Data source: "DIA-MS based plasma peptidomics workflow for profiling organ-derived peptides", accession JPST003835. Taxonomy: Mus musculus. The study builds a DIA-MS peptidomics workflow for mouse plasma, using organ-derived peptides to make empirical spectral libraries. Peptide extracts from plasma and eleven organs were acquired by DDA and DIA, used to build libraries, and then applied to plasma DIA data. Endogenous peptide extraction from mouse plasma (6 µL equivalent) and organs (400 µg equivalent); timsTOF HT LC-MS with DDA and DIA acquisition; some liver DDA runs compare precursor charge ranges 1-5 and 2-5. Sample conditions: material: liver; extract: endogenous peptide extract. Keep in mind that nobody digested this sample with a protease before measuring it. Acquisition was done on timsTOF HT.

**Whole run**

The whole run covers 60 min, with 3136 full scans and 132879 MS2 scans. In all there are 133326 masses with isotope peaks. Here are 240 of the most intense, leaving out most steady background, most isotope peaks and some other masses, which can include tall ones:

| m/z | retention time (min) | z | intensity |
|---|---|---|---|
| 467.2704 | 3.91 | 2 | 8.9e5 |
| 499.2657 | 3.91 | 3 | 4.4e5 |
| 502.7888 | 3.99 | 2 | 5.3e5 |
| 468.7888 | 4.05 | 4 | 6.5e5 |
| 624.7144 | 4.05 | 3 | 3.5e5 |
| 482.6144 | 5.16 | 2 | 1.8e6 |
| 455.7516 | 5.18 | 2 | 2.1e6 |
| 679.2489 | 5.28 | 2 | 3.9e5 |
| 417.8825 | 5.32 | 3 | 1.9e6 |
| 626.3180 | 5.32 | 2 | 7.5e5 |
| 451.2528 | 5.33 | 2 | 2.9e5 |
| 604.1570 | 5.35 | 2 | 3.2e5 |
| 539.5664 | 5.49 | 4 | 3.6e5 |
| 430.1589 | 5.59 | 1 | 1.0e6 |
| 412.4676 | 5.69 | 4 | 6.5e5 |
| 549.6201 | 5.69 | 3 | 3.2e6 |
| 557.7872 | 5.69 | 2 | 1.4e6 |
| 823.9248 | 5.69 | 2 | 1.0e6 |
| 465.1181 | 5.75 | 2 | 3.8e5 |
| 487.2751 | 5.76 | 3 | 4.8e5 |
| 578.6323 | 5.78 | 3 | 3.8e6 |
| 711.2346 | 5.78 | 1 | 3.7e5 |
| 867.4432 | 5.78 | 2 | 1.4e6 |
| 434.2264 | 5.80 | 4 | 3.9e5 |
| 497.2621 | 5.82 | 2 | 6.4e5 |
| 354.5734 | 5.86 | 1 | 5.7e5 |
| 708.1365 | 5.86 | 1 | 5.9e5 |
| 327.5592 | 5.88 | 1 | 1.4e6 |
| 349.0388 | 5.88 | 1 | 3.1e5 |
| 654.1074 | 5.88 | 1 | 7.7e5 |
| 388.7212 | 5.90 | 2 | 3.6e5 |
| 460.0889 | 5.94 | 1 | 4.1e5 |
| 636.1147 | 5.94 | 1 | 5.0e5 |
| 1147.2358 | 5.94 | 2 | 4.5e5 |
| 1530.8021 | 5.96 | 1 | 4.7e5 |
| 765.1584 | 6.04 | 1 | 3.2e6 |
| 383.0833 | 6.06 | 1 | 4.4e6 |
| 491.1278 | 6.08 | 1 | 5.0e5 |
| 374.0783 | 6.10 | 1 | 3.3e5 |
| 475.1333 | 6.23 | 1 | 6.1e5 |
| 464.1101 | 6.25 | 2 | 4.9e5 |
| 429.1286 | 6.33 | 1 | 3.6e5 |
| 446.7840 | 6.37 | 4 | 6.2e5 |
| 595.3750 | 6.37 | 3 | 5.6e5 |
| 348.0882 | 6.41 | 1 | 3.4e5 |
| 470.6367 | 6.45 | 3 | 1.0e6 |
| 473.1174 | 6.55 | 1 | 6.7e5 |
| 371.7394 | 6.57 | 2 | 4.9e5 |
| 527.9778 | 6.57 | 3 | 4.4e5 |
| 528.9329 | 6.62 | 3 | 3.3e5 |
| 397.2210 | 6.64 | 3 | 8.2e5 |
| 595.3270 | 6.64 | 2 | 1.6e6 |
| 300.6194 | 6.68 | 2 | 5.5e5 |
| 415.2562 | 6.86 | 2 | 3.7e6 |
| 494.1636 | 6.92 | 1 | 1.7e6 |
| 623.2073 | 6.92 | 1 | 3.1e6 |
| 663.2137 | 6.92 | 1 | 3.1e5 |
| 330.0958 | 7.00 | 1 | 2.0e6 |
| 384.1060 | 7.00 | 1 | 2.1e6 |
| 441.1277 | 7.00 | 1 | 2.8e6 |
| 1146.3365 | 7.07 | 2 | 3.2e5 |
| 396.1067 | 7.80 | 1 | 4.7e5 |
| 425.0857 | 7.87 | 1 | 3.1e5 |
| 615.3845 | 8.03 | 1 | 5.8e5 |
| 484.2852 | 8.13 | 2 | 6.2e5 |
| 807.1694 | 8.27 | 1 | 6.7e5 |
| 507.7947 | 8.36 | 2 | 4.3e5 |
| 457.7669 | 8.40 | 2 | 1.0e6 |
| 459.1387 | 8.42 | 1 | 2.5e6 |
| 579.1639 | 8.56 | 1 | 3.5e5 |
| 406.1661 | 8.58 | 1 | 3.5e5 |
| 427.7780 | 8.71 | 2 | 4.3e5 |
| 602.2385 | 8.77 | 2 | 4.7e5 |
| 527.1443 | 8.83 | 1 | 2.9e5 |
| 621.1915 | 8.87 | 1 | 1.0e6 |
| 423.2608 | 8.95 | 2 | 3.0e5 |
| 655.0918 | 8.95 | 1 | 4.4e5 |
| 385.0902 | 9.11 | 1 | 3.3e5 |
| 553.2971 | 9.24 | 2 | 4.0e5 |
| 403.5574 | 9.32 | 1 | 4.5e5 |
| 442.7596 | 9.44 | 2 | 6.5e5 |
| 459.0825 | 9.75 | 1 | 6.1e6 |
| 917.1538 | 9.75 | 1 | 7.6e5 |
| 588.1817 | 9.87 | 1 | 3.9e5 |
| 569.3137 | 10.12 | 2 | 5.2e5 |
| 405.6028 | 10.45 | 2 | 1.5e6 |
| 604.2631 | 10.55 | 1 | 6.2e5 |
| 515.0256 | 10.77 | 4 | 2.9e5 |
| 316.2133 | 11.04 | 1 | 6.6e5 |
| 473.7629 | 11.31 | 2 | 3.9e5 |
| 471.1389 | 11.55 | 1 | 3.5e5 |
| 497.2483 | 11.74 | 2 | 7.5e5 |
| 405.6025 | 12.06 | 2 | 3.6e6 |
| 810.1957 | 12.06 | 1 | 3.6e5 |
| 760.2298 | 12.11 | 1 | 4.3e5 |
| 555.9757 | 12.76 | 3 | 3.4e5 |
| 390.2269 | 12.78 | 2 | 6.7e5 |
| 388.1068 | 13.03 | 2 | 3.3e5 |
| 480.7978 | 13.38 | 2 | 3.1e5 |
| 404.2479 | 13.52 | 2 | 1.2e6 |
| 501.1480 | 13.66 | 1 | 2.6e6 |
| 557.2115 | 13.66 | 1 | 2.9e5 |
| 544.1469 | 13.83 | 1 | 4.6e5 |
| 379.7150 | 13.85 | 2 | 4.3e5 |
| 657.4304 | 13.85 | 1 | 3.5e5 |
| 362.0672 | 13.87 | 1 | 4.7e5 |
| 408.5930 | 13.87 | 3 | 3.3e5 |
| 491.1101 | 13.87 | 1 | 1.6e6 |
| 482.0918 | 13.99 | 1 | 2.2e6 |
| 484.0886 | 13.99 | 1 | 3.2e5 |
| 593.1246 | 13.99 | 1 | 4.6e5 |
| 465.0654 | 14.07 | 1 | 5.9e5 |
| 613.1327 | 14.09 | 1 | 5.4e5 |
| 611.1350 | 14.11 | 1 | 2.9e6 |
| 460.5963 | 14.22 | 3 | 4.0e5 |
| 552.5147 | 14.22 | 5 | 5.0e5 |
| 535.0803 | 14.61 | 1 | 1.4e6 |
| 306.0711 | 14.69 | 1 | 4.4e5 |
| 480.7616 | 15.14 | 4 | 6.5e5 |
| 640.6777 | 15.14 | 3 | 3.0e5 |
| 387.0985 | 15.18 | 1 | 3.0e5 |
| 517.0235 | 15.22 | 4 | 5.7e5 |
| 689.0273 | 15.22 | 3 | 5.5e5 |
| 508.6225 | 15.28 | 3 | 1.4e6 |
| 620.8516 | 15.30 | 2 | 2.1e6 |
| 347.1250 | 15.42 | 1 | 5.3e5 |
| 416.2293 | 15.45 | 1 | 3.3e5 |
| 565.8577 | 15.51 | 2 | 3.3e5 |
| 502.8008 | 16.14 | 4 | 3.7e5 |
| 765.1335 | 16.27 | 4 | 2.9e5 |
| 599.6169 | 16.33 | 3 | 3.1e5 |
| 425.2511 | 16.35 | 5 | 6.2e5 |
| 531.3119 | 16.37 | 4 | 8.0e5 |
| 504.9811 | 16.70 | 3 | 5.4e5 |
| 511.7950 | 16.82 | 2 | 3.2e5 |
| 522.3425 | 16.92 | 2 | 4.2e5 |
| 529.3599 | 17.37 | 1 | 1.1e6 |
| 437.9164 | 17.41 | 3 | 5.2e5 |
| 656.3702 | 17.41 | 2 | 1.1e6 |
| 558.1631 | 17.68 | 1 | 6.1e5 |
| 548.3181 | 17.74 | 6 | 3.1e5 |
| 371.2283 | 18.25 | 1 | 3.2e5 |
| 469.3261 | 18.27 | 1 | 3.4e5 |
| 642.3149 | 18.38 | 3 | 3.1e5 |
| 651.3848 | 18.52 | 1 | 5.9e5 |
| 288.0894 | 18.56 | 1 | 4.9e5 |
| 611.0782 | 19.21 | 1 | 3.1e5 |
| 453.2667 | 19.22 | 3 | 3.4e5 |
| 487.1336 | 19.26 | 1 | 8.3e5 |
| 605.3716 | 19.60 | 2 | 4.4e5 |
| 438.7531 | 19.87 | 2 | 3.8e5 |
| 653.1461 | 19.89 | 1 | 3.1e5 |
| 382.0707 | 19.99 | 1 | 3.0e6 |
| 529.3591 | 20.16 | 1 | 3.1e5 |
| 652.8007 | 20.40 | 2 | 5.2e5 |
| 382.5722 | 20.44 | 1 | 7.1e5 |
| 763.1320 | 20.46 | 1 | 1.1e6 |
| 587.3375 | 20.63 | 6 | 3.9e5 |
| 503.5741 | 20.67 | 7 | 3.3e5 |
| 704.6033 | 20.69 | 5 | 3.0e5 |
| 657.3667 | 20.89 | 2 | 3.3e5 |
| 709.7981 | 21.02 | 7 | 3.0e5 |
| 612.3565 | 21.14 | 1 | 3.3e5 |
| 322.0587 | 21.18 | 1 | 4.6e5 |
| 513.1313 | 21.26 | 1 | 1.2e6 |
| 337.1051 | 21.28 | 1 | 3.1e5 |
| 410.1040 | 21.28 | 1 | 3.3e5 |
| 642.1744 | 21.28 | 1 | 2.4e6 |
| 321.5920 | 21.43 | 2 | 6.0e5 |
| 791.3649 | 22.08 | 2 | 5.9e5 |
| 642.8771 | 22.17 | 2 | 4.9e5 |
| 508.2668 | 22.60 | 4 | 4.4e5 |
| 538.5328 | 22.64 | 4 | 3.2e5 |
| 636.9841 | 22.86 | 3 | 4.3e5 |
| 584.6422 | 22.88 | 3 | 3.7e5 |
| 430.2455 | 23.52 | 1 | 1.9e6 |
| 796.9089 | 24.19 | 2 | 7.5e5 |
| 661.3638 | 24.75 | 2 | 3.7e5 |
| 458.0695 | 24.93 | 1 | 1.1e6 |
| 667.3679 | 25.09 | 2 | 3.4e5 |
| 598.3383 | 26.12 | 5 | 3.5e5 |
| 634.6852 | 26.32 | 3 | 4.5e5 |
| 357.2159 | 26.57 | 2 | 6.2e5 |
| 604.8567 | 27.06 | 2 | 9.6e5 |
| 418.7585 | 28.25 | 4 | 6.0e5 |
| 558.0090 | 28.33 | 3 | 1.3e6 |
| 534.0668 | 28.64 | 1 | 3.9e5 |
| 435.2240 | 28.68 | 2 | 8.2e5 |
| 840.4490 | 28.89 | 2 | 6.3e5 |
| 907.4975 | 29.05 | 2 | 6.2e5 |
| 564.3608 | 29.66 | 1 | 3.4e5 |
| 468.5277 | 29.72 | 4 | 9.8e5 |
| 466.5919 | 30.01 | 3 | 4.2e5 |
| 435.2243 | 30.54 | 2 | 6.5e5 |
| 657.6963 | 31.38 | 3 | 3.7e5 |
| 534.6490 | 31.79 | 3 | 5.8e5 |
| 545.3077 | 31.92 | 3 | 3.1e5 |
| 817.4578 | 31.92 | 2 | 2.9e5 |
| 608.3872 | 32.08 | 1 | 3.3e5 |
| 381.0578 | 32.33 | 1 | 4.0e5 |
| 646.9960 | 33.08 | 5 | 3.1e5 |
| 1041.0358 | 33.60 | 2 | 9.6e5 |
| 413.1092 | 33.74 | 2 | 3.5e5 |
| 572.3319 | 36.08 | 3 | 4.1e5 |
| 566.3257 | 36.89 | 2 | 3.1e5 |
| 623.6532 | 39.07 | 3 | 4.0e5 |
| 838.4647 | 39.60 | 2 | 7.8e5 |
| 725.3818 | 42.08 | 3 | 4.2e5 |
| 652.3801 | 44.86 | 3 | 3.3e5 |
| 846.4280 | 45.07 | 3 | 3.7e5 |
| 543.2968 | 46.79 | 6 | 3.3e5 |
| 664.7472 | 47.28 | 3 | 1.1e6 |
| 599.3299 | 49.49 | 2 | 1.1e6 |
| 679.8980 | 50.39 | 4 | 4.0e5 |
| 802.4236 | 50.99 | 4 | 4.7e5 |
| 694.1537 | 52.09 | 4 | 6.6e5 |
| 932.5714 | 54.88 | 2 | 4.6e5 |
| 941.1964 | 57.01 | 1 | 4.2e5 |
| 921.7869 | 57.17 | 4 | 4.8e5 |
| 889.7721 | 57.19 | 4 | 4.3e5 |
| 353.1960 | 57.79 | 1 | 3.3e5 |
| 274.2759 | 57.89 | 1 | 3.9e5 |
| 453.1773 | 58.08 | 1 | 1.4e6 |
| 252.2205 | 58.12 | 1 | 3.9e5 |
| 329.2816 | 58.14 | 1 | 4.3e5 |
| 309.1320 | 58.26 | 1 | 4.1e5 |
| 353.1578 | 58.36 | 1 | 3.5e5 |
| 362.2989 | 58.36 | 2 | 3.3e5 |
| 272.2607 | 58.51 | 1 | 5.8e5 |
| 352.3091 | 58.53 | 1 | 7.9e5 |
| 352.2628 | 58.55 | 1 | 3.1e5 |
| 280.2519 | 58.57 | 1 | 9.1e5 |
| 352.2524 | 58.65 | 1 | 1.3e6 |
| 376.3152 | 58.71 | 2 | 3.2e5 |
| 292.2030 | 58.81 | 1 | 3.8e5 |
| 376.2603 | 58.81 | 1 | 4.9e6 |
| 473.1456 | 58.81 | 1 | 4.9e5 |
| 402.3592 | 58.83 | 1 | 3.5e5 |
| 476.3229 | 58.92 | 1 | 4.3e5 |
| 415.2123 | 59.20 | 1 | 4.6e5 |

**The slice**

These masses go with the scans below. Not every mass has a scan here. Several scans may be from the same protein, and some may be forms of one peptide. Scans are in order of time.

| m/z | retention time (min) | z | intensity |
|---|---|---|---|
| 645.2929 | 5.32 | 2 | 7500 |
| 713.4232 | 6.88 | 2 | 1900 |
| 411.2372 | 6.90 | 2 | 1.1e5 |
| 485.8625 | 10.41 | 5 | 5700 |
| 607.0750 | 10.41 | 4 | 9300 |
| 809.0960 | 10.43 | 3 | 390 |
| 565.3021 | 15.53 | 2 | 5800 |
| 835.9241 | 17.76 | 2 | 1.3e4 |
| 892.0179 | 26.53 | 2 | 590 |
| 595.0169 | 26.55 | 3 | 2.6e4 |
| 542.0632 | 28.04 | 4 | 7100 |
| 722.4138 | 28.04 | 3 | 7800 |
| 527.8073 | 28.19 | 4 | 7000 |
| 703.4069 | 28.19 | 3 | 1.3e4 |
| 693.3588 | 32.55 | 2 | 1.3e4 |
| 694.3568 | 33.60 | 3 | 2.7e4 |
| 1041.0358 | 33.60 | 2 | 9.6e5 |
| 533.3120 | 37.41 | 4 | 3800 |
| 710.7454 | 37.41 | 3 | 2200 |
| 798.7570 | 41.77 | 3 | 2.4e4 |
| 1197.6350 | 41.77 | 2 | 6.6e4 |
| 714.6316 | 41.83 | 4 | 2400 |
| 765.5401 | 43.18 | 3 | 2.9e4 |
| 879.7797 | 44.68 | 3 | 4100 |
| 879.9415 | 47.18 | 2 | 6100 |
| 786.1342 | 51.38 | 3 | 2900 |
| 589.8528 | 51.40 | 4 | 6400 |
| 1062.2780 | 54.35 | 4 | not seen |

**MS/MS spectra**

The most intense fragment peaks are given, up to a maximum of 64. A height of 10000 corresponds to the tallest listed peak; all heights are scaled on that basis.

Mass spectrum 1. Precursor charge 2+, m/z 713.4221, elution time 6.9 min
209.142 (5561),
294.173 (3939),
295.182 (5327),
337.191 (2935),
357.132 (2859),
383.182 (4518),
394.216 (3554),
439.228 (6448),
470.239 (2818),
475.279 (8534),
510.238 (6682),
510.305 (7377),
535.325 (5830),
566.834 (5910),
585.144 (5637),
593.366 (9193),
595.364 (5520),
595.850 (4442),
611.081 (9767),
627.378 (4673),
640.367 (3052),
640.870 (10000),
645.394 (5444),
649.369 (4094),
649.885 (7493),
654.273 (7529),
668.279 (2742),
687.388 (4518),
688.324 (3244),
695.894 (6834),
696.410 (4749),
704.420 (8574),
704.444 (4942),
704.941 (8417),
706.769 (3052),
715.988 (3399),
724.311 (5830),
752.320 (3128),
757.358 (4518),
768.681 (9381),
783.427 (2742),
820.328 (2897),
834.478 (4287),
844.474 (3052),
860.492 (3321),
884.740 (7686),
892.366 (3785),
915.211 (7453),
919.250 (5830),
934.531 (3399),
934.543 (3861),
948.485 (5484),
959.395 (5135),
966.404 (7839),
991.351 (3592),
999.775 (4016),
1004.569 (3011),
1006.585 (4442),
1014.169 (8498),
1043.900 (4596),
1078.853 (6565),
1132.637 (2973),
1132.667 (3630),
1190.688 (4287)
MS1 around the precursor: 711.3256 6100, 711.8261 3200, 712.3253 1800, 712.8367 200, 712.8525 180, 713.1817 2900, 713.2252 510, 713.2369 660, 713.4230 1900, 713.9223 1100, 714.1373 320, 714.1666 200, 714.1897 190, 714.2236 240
What it could be:
- HVGKAVNQGKIFK (prob. 90%)
Source protein: Elongation factor 1-gamma (Eef1g, Q9D8N0)
Fragment ions: 209.14 (a2) | 475.28 (b5-H2O) | 566.83 (b11 2+) | 595.36 (y11 2+) | 640.37 (b12 2+) | 704.42 (p-H2O 2+) | 834.48 (y7) | 1004.57 (y9) | 1132.67 (b11)

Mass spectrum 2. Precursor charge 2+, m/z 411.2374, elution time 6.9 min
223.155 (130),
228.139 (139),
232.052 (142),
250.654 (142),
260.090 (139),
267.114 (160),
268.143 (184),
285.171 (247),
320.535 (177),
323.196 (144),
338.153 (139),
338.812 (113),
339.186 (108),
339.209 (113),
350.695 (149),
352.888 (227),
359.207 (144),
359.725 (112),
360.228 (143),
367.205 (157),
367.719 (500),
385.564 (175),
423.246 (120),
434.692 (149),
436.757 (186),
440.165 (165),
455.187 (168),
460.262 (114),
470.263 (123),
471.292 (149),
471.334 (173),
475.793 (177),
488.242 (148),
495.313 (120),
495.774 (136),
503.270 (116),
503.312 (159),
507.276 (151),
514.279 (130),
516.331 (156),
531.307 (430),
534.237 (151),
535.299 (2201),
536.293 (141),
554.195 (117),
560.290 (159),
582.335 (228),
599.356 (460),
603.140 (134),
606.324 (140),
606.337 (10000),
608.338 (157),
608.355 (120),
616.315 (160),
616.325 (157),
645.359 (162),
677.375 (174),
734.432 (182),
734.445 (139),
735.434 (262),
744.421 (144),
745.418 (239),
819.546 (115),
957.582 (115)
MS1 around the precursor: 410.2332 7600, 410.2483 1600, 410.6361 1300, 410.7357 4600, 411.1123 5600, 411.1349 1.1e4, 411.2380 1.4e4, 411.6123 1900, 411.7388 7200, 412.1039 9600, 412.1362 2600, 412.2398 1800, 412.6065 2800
What it could be:
- SKAGRVFG (prob. 99%)
Source protein: Argininosuccinate lyase (Asl, Q91YI0)
Fragment ions: 250.65 (b5 2+) | 359.21 (y7-NH3 2+) | 367.72 (y7 2+) | 535.30 (y5) | 582.34 (b6-NH3) | 599.36 (b6) | 606.34 (y6) | 734.43 (y7)

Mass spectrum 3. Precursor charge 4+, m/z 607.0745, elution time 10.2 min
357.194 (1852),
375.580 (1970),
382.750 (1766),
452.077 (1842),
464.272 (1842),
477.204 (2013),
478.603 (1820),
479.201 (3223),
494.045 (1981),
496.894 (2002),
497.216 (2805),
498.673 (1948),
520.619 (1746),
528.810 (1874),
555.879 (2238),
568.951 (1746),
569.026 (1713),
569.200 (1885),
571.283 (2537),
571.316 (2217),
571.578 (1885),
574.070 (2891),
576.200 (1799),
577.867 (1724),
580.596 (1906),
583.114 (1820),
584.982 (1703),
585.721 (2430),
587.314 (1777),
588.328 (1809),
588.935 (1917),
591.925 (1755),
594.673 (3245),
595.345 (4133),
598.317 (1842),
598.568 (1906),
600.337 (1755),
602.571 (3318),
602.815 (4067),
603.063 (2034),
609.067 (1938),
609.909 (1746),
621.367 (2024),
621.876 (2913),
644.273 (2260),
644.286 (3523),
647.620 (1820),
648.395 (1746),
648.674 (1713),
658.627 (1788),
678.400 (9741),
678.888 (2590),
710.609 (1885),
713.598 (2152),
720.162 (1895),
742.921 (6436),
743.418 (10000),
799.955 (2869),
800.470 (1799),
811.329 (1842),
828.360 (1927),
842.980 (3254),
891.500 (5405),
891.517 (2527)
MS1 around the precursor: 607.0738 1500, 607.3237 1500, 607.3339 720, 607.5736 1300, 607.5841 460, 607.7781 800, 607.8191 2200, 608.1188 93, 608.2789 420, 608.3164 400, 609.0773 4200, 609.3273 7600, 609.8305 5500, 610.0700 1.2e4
What it could be:
- GHTNSFPSLENSVKPRKQRKD (prob. 90%)
Source protein: Very long chain fatty acid elongase 5 (Elovl5, Q8BHI7)
Fragment ions: 464.27 (y7 2+) | 479.20 (b5-H2O) | 497.22 (b5) | 577.87 (y9 2+) | 594.67 (y15 3+) | 602.57 (p-H2O 4+) | 602.82 (p-NH3 4+) | 603.06 (p-NH3 4+ isotope) | 621.37 (y10 2+) | 644.27 (b6) | 678.40 (y11 2+) | 742.92 (y12 2+) | 743.42 (y12 2+ isotope) | 811.33 (b8-NH3) | 828.36 (b8) | 842.98 (y14 2+) | 891.50 (y15 2+)

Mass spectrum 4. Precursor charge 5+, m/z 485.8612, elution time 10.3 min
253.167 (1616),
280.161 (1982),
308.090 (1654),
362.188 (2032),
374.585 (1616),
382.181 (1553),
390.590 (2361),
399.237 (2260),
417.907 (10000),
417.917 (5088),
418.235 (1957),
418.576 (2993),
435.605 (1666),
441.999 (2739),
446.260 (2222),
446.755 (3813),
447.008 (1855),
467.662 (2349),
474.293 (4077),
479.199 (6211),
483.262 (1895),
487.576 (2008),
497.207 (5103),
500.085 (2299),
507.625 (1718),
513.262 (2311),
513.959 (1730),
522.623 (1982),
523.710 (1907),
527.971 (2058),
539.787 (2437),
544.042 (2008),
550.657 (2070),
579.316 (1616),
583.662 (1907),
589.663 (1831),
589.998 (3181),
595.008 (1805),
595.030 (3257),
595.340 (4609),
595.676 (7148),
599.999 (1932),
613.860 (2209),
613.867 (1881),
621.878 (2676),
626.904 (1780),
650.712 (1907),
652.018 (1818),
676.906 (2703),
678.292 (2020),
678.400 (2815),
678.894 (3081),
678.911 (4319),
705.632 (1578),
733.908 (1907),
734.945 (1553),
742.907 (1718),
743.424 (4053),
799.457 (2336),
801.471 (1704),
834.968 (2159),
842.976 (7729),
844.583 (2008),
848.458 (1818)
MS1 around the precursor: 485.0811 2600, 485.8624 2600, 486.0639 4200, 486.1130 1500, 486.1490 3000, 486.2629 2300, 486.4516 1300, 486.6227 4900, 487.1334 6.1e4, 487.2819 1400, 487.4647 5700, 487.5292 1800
The same neutral mass as scan 3, in a different charge state and at about the same time. Recurring here: scan 3's b5, y11 2+, y12 2+ and y14 2+.
What it could be:
- GHTNSFPSLENSVKPRKQRKD (prob. 90%)
Source protein: Very long chain fatty acid elongase 5 (Elovl5, Q8BHI7)
Fragment ions: 418.24 (y3) | 479.20 (b5-H2O) | 497.21 (b5) | 678.40 (y11 2+) | 733.91 (y12-H2O 2+) | 742.91 (y12 2+) | 799.46 (y13 2+) | 842.98 (y14 2+)

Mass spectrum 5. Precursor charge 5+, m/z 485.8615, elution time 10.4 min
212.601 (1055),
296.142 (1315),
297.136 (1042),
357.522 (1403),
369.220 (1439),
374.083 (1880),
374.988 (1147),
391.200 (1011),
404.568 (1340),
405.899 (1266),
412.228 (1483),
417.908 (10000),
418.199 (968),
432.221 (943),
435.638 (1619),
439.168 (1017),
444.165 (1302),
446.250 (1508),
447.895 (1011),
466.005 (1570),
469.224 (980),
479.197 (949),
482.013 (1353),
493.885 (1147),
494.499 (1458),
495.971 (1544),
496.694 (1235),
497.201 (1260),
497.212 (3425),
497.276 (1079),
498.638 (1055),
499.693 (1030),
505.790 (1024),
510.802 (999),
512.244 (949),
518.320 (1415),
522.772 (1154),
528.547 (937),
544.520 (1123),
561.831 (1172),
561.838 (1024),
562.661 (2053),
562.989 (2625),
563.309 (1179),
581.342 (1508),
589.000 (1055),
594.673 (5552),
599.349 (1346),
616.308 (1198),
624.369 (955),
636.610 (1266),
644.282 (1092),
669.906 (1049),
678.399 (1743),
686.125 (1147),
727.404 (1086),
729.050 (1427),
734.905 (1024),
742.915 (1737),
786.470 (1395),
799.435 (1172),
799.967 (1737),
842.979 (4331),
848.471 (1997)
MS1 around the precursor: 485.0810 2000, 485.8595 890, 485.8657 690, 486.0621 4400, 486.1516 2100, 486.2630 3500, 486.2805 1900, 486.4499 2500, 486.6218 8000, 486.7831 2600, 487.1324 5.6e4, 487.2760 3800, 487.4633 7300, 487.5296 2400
Same precursor as scan 4 and at about the same time. Recurring here: that scan's b5, y11 2+, y12 2+ and y14 2+.
What it could be:
- GHTNSFPSLENSVKPRKQRKD (prob. 90%)
Source protein: Very long chain fatty acid elongase 5 (Elovl5, Q8BHI7)
Fragment ions: 479.20 (b5-H2O) | 497.21 (b5) | 594.67 (y15 3+) | 644.28 (b6) | 678.40 (y11 2+) | 742.92 (y12 2+) | 842.98 (y14 2+)

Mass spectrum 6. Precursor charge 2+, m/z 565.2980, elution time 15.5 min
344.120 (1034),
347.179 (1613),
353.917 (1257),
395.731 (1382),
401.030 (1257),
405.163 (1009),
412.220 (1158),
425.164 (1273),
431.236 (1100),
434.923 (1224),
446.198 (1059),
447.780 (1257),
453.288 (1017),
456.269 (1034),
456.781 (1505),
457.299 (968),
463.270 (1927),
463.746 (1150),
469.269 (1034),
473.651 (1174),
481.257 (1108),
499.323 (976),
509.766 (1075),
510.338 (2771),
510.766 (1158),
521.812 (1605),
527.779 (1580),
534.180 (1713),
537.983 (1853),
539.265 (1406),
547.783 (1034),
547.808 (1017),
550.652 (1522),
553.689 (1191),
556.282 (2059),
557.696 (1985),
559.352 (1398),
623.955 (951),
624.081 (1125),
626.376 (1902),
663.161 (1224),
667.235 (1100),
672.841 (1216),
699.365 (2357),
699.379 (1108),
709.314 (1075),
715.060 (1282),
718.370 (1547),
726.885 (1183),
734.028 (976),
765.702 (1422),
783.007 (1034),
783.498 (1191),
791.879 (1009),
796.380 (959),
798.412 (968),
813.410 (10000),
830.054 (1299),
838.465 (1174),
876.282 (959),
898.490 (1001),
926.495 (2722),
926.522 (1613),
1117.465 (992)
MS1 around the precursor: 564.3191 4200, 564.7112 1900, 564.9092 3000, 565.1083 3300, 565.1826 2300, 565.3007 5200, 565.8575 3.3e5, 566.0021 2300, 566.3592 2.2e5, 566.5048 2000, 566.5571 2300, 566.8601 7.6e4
What it could be:
- KEGPSSLNLQG (prob. 90%)
Source protein: Clustered mitochondria protein homolog (Cluh, Q5SW19)
Fragment ions: 412.22 (b4) | 463.75 (b9 2+) | 527.78 (b10 2+) | 556.28 (p-H2O 2+) | 699.37 (b7) | 718.37 (y7) | 796.38 (b8-NH3) | 813.41 (b8) | 926.50 (b9)

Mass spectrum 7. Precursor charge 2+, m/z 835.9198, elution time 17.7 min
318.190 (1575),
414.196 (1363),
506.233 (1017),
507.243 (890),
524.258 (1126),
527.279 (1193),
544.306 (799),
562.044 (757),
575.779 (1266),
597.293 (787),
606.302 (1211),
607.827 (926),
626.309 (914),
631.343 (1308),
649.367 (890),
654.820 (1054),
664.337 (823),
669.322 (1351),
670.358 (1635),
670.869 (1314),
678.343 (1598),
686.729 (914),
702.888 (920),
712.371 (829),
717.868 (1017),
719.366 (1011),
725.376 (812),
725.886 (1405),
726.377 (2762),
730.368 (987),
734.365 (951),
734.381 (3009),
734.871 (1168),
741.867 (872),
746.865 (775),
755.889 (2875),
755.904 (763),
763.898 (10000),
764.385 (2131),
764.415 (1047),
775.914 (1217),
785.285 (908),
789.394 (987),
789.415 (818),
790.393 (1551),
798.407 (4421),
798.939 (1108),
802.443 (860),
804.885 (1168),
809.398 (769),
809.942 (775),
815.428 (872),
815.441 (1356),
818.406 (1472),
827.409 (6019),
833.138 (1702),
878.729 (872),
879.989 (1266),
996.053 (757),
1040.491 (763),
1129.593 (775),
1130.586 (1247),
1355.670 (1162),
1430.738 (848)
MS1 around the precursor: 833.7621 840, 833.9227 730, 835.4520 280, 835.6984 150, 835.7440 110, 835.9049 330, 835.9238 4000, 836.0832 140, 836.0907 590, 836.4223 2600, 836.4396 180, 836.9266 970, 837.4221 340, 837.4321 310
What it could be:
- GSPQTAKEGPSSLNLQG (prob. 99%)
Source protein: Clustered mitochondria protein homolog (Cluh, Q5SW19)
Fragment ions: 414.20 (y4-NH3) | 527.28 (y5-NH3) | 544.31 (y5) | 631.34 (y6) | 669.32 (b14-NH3 2+) | 670.36 (b7) | 725.38 (b15-H2O 2+) | 734.38 (b15 2+) | 763.90 (y15 2+) | 789.39 (b16-H2O 2+) | 798.41 (b16 2+) | 815.43 (y8) | 827.41 (p-NH3 2+) | 1040.49 (b11) | 1129.59 (y11)

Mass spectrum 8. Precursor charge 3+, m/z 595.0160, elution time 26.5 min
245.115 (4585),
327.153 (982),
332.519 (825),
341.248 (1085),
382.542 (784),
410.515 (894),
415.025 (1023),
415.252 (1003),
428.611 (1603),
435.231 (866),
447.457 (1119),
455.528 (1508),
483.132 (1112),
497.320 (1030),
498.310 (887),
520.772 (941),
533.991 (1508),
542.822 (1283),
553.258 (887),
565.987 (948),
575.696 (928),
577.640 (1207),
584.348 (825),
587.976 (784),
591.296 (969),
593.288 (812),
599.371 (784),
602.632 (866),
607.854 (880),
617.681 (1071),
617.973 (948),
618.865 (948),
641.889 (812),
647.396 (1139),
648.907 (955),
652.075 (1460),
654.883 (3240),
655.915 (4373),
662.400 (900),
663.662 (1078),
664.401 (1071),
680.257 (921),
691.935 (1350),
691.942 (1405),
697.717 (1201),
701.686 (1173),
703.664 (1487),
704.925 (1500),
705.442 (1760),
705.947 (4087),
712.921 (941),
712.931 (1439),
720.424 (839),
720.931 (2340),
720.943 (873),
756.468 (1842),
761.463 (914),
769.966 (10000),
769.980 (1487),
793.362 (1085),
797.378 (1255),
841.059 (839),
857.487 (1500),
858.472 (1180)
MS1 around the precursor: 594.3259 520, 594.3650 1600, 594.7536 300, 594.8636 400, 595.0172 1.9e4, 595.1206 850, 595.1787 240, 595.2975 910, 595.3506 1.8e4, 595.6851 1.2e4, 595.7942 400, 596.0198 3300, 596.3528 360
What it could be:
- TGRKDTVVKVLIVEPE (prob. 90%)
Source protein: Murinoglobulin-1 (Mug1, P28665) (or a close relative)
Fragment ions: 245.12 (y2) | 542.82 (b10 2+) | 599.37 (b11 2+) | 647.40 (b12-NH3 2+) | 655.92 (b12 2+) | 705.44 (b13 2+) | 761.46 (b14-NH3 2+) | 769.97 (b14 2+) | 857.49 (b8)

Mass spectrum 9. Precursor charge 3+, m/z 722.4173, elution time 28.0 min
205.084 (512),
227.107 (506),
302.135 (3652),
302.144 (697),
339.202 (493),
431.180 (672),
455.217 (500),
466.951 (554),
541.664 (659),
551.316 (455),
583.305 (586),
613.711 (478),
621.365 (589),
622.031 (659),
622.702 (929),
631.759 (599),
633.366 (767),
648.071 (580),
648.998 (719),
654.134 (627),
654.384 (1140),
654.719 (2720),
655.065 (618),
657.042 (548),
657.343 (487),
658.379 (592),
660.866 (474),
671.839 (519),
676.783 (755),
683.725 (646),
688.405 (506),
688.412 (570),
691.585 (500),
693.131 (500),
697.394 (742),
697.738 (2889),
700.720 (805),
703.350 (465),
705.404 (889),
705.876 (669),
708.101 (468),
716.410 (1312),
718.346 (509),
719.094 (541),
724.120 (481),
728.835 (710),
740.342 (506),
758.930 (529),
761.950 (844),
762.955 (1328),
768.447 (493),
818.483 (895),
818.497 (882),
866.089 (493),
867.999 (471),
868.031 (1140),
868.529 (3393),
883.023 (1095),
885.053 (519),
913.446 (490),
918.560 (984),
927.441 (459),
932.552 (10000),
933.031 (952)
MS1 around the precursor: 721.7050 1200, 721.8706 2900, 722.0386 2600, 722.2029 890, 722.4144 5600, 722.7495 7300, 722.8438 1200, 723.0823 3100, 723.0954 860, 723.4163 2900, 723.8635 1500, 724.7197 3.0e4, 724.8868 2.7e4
What it could be:
- VPETGRKDTVVKVLIVEPEG (prob. 90%)
Source protein: Murinoglobulin-1 (Mug1, P28665) (or a close relative)
Fragment ions: 205.08 (y2) | 302.14 (y3) | 431.18 (y4) | 455.22 (int VEPE) | 583.31 (b11-NH3 2+) | 633.37 (y12-NH3 2+) | 657.04 (y18 3+) | 705.40 (b13 2+) | 716.41 (p-H2O 3+) | 761.95 (b14 2+) | 768.45 (b7) | 818.50 (b15 2+) | 868.03 (b16 2+) | 932.55 (b17 2+)

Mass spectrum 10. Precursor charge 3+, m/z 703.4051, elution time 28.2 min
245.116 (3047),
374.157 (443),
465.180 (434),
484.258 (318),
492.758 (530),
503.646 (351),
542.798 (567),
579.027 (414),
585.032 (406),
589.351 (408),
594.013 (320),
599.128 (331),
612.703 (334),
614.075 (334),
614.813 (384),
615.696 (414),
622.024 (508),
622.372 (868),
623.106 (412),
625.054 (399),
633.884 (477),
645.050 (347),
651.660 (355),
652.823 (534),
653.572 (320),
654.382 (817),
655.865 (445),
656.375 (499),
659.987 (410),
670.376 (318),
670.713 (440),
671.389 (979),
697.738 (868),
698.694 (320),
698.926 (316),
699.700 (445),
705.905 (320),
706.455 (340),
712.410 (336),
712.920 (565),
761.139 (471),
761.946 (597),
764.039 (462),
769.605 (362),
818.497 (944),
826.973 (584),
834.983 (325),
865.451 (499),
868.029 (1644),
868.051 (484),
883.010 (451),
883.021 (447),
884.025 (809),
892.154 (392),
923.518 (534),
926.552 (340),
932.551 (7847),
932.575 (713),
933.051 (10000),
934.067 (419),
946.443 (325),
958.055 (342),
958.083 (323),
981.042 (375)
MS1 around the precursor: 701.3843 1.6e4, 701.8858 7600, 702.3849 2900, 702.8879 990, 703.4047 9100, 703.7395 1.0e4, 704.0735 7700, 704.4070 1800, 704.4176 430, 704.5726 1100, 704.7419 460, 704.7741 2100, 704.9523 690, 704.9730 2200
Against scan 9, this peptide measures about 57.04 Da lighter. Recurring here: scan 9's b14 2+, b15 2+, b16 2+ and b17 2+.
What it could be:
- VPETGRKDTVVKVLIVEPE (prob. 90%)
Source protein: Murinoglobulin-1 (Mug1, P28665) (or a close relative)
Fragment ions: 245.12 (y2) | 374.16 (y3) | 492.76 (b9 2+) | 655.87 (b12 2+) | 697.74 (p-NH3 3+) | 761.95 (b14 2+) | 818.50 (b15 2+) | 865.45 (b8-H2O) | 868.03 (b16 2+) | 883.01 (y16-H2O 2+) | 926.55 (y8) | 932.55 (b17 2+) | 933.05 (b17 2+ isotope)

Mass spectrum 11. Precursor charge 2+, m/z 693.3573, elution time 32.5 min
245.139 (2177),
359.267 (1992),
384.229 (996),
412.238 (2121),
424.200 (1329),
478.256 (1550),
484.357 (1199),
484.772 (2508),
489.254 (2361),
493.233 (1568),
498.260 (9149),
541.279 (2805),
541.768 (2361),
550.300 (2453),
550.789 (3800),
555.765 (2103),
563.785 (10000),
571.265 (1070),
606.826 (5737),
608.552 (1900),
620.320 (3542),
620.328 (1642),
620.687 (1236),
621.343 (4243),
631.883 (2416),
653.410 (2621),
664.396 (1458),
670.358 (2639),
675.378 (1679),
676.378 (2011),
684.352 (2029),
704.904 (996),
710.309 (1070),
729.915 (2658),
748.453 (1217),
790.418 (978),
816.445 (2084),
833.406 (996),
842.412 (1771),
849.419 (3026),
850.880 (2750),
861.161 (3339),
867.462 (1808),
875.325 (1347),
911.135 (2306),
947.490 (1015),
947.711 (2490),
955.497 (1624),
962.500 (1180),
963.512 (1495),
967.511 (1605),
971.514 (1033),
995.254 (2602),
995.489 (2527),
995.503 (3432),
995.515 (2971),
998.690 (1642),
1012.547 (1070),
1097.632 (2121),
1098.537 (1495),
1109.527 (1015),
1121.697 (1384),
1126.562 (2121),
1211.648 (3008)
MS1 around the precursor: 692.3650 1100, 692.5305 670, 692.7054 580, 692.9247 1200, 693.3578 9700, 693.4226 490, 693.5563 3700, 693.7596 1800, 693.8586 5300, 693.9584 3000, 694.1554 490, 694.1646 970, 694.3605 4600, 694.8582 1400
What it could be:
- (ac)-MLHLRSSQMLQ (prob. 99%)
Source protein: Glycine N-acyltransferase-like protein (Gm4952, Q5FW57)
Fragment ions: 424.20 (b3) | 489.25 (b8-H2O 2+) | 498.26 (b8 2+) | 541.28 (y9-H2O 2+) | 541.77 (y9-NH3 2+) | 563.79 (b9 2+) | 606.83 (y10 2+) | 620.32 (b10 2+) | 675.38 (b5-H2O) | 684.35 (p-H2O 2+) | 849.42 (y7) | 867.46 (b7) | 962.50 (y8) | 967.51 (a8) | 995.52 (b8) | 1109.53 (b9-NH3) | 1126.56 (b9)

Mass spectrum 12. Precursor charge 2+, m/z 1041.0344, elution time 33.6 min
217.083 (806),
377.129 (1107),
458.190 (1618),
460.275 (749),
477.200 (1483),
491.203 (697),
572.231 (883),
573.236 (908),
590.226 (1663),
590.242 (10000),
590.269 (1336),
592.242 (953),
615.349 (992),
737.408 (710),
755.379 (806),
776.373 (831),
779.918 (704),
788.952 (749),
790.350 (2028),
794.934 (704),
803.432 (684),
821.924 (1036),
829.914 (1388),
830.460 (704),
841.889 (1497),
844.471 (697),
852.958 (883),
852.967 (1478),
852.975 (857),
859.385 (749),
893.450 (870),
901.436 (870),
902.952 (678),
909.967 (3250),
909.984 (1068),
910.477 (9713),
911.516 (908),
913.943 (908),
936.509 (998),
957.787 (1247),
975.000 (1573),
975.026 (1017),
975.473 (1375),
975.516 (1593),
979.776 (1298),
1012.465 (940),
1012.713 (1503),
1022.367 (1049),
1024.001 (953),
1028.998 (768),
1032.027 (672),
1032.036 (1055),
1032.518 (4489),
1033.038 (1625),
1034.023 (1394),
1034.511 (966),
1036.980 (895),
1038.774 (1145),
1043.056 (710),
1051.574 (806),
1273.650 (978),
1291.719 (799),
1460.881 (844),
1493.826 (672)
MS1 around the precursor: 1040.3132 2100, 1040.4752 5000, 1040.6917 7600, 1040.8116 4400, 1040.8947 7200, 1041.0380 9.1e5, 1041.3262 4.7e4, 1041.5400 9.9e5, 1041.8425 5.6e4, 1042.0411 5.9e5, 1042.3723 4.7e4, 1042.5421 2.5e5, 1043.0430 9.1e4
What it could be:
- YVPVTTFKNLQTVNVDEN (prob. 99%)
Source protein: Large ribosomal subunit protein eL31 (Rpl31, P62900)
Fragment ions: 377.13 (y3) | 458.19 (y4-H2O) | 572.23 (y5-H2O) | 590.24 (y5) | 737.41 (b13-H2O 2+) | 790.35 (y7) | 794.93 (b14-NH3 2+) | 803.43 (b14 2+) | 844.47 (b15-NH3 2+) | 852.97 (b15 2+) | 901.44 (y16-NH3 2+) | 909.97 (y16 2+) | 910.48 (b16 2+) | 936.51 (b8) | 975.00 (b17 2+) | 1032.03 (p-H2O 2+) | 1032.52 (p-NH3 2+) | 1273.65 (y11) | 1291.72 (b11)

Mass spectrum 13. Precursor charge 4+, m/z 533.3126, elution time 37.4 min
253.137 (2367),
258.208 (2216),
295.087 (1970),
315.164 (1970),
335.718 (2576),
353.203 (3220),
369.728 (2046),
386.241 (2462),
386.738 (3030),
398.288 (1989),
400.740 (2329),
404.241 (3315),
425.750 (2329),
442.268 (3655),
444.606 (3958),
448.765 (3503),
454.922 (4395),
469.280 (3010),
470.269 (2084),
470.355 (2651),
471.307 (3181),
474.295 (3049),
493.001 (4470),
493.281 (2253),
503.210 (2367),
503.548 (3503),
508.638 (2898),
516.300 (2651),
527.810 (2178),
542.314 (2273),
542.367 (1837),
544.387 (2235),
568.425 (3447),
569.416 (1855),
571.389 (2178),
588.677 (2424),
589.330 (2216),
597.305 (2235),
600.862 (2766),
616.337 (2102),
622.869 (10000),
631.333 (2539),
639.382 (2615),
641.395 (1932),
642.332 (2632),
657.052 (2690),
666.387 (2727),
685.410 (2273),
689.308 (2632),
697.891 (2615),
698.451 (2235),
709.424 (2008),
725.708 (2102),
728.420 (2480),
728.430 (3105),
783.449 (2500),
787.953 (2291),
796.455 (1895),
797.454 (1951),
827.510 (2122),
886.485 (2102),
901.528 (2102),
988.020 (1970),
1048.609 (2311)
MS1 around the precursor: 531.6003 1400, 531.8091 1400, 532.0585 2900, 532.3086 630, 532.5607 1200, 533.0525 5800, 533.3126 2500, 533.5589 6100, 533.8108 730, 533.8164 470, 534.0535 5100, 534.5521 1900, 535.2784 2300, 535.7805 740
What it could be:
- SAKAKELASPVFEEVKKLVG (prob. 90%)
Source protein: Tryptophan--tRNA ligase, mitochondrial (Wars2, Q9CYK1)
Fragment ions: 442.27 (y8-H2O 2+) | 469.28 (b5-NH3) | 516.30 (y9-NH3 2+) | 544.39 (y5) | 622.87 (y11 2+) | 666.39 (y12 2+) | 728.43 (b7) | 886.49 (b9) | 901.53 (y8) | 1048.61 (y9)

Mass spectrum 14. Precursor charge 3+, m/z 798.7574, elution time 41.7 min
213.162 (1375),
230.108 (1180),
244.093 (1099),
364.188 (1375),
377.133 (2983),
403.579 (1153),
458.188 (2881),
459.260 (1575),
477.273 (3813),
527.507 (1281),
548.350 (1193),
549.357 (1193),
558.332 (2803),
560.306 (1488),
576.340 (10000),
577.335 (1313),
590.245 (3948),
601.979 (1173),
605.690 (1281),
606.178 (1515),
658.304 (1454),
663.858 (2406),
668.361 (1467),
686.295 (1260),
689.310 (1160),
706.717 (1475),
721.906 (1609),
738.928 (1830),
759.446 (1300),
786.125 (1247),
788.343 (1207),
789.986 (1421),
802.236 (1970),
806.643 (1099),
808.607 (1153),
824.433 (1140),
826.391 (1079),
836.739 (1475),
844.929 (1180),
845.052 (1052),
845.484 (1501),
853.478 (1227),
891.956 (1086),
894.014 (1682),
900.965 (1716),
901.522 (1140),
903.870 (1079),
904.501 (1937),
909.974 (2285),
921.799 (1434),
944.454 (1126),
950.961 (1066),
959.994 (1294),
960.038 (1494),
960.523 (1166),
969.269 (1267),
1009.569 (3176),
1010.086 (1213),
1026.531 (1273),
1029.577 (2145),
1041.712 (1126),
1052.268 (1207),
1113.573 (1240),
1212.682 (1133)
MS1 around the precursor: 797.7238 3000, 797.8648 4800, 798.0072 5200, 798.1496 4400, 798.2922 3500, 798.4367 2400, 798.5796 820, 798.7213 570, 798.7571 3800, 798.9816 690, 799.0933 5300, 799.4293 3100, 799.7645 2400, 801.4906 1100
Compared with scan 12, the neutral mass is about 313.20 Da heavier. The peaks in common include that scan's y3, y5 and y16 2+. Moved by the same mass, divided by the ion's charge: that scan's b14 2+ to 960.04 (b17 2+ here), b15 2+ to 1009.57 (b18 2+ here).
What it could be:
- LVTYVPVTTFKNLQTVNVDEN (prob. 90%)
Source protein: Large ribosomal subunit protein eL31 (Rpl31, P62900)
Fragment ions: 213.16 (b2) | 244.09 (y2-H2O) | 364.19 (int VTY) | 377.13 (y3) | 458.19 (y4-H2O) | 459.26 (b4-H2O) | 477.27 (b4) | 558.33 (b5-H2O) | 576.34 (b5) | 590.25 (y5) | 689.31 (y6) | 738.93 (b13 2+) | 853.48 (b15 2+) | 894.01 (b16-H2O 2+) | 900.97 (y16-H2O 2+) | 909.97 (y16 2+) | 960.04 (b17 2+) | 1009.57 (b18 2+)

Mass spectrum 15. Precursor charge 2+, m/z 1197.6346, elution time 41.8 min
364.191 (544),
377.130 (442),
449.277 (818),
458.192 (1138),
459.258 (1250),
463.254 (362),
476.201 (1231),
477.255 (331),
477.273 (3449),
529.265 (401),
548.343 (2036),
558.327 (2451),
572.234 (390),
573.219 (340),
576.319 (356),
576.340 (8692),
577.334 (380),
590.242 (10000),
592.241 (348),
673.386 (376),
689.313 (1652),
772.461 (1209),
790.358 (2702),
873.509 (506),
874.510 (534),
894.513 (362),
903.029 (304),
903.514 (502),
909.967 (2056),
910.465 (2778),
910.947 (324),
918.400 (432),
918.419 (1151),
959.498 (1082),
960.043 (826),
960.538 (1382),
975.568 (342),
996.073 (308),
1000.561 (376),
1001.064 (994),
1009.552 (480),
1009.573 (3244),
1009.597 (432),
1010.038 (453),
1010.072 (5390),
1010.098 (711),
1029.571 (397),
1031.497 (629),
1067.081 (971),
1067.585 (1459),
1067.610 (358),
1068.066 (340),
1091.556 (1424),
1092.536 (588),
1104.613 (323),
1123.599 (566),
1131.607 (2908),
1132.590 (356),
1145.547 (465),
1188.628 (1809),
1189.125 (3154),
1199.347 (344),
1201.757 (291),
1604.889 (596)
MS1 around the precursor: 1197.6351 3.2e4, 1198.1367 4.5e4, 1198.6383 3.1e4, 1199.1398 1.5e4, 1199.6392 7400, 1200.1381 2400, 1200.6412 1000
Same neutral mass as scan 14, in a different charge state and at about the same time. The peaks in common include that scan's b4, b5, b17 2+, b18 2+, y3, y5, y6 and y16 2+.
What it could be:
- LVTYVPVTTFKNLQTVNVDEN (prob. 99%)
Source protein: Large ribosomal subunit protein eL31 (Rpl31, P62900)
Fragment ions: 377.13 (y3) | 449.28 (a4) | 458.19 (y4-H2O) | 459.26 (b4-H2O) | 463.25 (int VTYV) | 476.20 (y4) | 477.27 (b4) | 548.34 (a5) | 558.33 (b5-H2O) | 572.23 (y5-H2O) | 573.22 (y5-NH3) | 576.34 (b5) | 590.24 (y5) | 673.39 (b6) | 689.31 (y6) | 772.46 (b7) | 790.36 (y7) | 873.51 (b8) | 874.51 (b8 isotope) | 894.51 (b16-NH3 2+) | 909.97 (y16 2+) | 910.47 (y16 2+ isotope) | 918.42 (y8) | 959.50 (y17 2+) | 960.04 (b17 2+) | 960.54 (b17 2+ isotope) | 1000.56 (b18-H2O 2+) | 1001.06 (b18-NH3 2+) | 1009.57 (b18 2+) | 1010.07 (b18 2+ isotope) | 1031.50 (y9) | 1067.08 (b19 2+) | 1067.59 (b19 2+ isotope) | 1091.56 (y19 2+) | 1131.61 (b20 2+) | 1132.59 (y20-NH3 2+) | 1145.55 (y10) | 1188.63 (p-H2O 2+) | 1189.13 (p-NH3 2+) | 1604.89 (b14)

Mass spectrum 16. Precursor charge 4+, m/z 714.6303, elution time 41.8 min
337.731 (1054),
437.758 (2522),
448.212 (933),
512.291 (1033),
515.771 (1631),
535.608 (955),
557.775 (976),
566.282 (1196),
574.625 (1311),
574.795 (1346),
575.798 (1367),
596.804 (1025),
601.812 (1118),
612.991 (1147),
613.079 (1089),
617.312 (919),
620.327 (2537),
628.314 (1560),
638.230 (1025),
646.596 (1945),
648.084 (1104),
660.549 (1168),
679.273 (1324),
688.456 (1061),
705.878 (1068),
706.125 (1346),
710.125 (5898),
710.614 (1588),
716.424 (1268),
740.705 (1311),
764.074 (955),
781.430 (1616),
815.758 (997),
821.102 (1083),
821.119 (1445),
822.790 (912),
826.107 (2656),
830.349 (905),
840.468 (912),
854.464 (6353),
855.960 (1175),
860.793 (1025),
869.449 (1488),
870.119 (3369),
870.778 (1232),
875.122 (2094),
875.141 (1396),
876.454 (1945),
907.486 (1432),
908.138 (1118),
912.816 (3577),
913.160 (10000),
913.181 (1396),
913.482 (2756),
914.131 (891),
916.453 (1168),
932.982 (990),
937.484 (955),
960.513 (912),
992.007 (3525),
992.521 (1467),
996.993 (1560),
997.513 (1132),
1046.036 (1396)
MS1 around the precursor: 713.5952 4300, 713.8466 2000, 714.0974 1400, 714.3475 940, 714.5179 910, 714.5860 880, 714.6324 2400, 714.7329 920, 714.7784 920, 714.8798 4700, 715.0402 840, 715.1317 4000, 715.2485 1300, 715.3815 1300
What it could be:
- LYKQVLEPSFRQAFPNTNRWFLT (prob. 90%)
Source protein: Elongation factor 1-gamma (Eef1g, Q9D8N0)
Fragment ions: 437.76 (b7 2+) | 566.28 (y9-NH3 2+) | 574.80 (y9 2+) | 710.13 (p-H2O 4+) | 764.07 (b19 3+) | 826.11 (b20 3+) | 854.46 (b14 2+) | 875.12 (b21 3+) | 912.82 (b22 3+) | 937.48 (y7)

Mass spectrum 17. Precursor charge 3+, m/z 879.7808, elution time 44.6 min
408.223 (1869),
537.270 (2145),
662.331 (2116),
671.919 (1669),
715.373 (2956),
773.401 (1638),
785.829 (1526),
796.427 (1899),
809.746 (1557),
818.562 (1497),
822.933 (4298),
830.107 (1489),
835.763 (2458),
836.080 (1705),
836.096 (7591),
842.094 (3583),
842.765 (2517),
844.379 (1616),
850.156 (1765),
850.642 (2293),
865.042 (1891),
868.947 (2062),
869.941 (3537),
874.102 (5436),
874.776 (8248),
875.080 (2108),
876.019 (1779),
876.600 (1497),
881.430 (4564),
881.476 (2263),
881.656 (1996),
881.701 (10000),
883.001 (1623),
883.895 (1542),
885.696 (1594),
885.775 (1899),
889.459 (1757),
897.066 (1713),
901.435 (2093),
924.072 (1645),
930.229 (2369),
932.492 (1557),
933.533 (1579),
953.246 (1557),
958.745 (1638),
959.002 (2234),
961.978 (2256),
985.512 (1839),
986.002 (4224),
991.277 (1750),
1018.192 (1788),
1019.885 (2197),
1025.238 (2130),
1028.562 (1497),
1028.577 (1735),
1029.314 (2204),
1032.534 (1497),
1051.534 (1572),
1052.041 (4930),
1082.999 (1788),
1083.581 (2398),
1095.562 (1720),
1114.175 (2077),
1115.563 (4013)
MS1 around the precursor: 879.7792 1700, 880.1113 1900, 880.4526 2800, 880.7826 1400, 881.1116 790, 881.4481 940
What it could be:
- (ac)-ASESGKLWGGRFVGAVDPIMEKFN (prob. 90%)
Source protein: Argininosuccinate lyase (Asl, Q91YI0)
Fragment ions: 408.22 (y3) | 537.27 (y4) | 715.37 (b7) | 773.40 (b15 2+) | 822.93 (b16 2+) | 842.09 (y23 3+) | 868.95 (y16 2+) | 874.10 (p-NH3 3+) | 901.44 (b8) | 961.98 (y17 2+) | 985.51 (b19 2+) | 1115.56 (b21 2+)

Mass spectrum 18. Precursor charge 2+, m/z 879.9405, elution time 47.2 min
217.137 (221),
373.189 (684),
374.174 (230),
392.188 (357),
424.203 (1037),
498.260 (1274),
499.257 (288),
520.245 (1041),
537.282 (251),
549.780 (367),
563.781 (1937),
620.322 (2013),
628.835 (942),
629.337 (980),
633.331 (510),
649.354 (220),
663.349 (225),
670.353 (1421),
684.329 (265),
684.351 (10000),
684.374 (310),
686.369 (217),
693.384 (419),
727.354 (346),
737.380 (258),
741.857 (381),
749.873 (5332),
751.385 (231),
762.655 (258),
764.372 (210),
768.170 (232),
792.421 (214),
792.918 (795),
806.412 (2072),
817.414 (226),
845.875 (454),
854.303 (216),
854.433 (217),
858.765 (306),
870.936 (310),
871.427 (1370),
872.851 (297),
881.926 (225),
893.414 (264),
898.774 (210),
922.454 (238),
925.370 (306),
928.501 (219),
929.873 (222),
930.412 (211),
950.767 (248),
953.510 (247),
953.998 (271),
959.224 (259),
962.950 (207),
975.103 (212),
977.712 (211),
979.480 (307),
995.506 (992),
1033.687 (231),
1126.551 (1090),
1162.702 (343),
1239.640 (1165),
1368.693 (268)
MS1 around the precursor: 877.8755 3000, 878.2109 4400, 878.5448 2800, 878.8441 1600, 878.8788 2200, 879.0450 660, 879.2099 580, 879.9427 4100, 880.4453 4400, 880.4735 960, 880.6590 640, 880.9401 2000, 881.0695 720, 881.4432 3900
Against scan 11, the neutral mass is about 373.17 Da heavier. Recurring here: scan 11's b3, b8, b8 2+, b9, b9 2+ and b10 2+.
What it could be:
- (ac)-MLHLRSSQMLQMLE (prob. 99%)
Source protein: Glycine N-acyltransferase-like protein (Gm4952, Q5FW57)
Fragment ions: 373.19 (int QML) | 374.17 (y3-H2O) | 392.19 (y3) | 424.20 (b3) | 498.26 (b8 2+) | 520.25 (y4) | 537.28 (b4) | 563.78 (b9 2+) | 620.32 (b10 2+) | 633.33 (y5) | 684.35 (b11 2+) | 693.38 (b5) | 749.87 (b12 2+) | 764.37 (y6) | 806.41 (b13 2+) | 870.94 (p-H2O 2+) | 871.43 (p-NH3 2+) | 995.51 (b8) | 1126.55 (b9) | 1239.64 (b10)

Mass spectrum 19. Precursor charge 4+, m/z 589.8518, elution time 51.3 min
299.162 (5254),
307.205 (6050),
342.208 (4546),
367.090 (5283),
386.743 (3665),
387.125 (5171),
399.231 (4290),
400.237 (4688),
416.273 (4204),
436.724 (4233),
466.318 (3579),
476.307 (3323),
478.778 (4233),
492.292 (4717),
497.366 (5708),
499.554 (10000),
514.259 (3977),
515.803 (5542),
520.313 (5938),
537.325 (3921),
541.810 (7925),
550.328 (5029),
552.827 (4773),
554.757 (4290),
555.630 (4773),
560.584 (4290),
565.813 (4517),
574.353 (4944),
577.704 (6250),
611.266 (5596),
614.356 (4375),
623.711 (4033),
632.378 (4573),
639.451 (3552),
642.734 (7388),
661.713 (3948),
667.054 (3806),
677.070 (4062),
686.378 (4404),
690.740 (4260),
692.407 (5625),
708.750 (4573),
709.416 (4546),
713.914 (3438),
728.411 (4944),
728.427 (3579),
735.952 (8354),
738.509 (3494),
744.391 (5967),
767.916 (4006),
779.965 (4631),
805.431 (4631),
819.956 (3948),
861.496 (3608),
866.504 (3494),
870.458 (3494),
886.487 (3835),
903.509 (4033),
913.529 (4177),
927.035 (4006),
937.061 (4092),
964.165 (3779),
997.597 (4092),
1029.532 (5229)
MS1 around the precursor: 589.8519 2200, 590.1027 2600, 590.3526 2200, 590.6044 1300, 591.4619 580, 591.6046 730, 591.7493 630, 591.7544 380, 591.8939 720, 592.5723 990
Compared with scan 13, this peptide measures about 226.16 Da heavier. Recurring here: that scan's b7 and b9. Shifted by that mass, divided by the ion's charge: that scan's y11 2+ to 735.95 (y13 2+ here).
What it could be:
- SAKAKELASPVFEEVKKLVGIL (prob. 90%)
Source protein: Tryptophan--tRNA ligase, mitochondrial (Wars2, Q9CYK1)
Fragment ions: 400.24 (b8 2+) | 541.81 (b11 2+) | 550.33 (y20 4+) | 667.05 (y18 3+) | 690.74 (y19 3+) | 728.43 (b7) | 735.95 (y13 2+) | 744.39 (b14 2+) | 886.49 (b9) | 927.04 (y17-H2O 2+)

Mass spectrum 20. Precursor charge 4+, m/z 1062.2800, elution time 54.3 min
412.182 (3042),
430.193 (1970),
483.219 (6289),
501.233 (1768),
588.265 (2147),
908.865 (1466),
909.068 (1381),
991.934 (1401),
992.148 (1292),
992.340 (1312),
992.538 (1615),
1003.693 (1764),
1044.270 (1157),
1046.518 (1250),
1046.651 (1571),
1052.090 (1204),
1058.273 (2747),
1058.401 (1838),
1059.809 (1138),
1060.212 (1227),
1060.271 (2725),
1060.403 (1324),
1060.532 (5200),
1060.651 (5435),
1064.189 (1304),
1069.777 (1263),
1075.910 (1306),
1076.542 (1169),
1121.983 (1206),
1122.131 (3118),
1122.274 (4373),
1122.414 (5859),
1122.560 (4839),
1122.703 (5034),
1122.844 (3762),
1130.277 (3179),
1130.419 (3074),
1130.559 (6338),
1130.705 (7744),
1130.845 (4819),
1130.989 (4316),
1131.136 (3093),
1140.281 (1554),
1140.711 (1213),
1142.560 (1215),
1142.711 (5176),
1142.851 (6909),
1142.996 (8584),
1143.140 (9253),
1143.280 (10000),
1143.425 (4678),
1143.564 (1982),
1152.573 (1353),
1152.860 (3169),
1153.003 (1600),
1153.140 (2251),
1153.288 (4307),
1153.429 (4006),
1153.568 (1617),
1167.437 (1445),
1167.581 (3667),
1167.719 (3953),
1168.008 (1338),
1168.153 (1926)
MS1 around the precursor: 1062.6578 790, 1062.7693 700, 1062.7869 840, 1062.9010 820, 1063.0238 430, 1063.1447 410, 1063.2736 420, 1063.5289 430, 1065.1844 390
What it could be: no peptide assigned

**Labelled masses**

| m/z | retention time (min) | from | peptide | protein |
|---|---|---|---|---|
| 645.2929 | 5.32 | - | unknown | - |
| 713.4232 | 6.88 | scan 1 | HVGKAVNQGKIFK | Eef1g |
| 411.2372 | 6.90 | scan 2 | SKAGRVFG | Asl |
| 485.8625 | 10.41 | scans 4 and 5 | GHTNSFPSLENSVKPRKQRKD | Elovl5 |
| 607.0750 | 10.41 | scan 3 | GHTNSFPSLENSVKPRKQRKD | Elovl5 |
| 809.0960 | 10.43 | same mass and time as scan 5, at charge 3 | GHTNSFPSLENSVKPRKQRKD | Elovl5 |
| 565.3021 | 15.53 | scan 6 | KEGPSSLNLQG | Cluh |
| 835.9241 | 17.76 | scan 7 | GSPQTAKEGPSSLNLQG | Cluh |
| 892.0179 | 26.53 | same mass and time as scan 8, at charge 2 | TGRKDTVVKVLIVEPE | Mug1 (or a close relative) |
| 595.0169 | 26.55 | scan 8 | TGRKDTVVKVLIVEPE | Mug1 (or a close relative) |
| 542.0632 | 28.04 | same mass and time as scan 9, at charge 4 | VPETGRKDTVVKVLIVEPEG | Mug1 (or a close relative) |
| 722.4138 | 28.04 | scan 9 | VPETGRKDTVVKVLIVEPEG | Mug1 (or a close relative) |
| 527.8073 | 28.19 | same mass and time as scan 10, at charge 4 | VPETGRKDTVVKVLIVEPE | Mug1 (or a close relative) |
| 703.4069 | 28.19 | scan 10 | VPETGRKDTVVKVLIVEPE | Mug1 (or a close relative) |
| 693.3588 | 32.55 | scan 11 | (ac)-MLHLRSSQMLQ | Gm4952 |
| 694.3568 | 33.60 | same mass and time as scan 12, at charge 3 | YVPVTTFKNLQTVNVDEN | Rpl31 |
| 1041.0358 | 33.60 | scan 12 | YVPVTTFKNLQTVNVDEN | Rpl31 |
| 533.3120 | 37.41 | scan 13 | SAKAKELASPVFEEVKKLVG | Wars2 |
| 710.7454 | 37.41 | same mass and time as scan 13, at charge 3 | SAKAKELASPVFEEVKKLVG | Wars2 |
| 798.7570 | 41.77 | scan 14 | LVTYVPVTTFKNLQTVNVDEN | Rpl31 |
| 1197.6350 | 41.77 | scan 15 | LVTYVPVTTFKNLQTVNVDEN | Rpl31 |
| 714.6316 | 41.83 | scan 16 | LYKQVLEPSFRQAFPNTNRWFLT | Eef1g |
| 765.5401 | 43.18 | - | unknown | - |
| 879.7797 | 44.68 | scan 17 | (ac)-ASESGKLWGGRFVGAVDPIMEKFN | Asl |
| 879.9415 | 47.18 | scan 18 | (ac)-MLHLRSSQMLQMLE | Gm4952 |
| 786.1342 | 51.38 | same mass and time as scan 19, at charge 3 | SAKAKELASPVFEEVKKLVGIL | Wars2 |
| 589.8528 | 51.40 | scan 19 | SAKAKELASPVFEEVKKLVGIL | Wars2 |
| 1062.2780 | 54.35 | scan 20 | unknown | - |

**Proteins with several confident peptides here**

- Scans 1 and 16: 2 peptides of Elongation factor 1-gamma (Eef1g, Q9D8N0). These scans cover residues 171-193 and 425-437 of its 437 residues.
- Scans 2 and 17: 2 peptides of Argininosuccinate lyase (Asl, Q91YI0). These scans cover residues 2-25 and 298-305 of its 464 residues.
- Scans 6 and 7: 2 peptides of Clustered mitochondria protein homolog (Cluh, Q5SW19). These scans cover residues 1299-1315 of its 1315 residues.
- Scans 8, 9 and 10: 3 peptides of Murinoglobulin-1 (Mug1, P28665). These scans cover residues 892-911 of its 1476 residues. Each could also come from a close relative.
- Scans 11 and 18: 2 peptides of Glycine N-acyltransferase-like protein (Gm4952, Q5FW57). These scans cover residues 1-14 of its 296 residues.
- Scans 12, 14 and 15: 2 peptides of Large ribosomal subunit protein eL31 (Rpl31, P62900). These scans cover residues 105-125 of its 125 residues.
- Scans 13 and 19: 2 peptides of Tryptophan--tRNA ligase, mitochondrial (Wars2, Q9CYK1). These scans cover residues 339-360 of its 360 residues.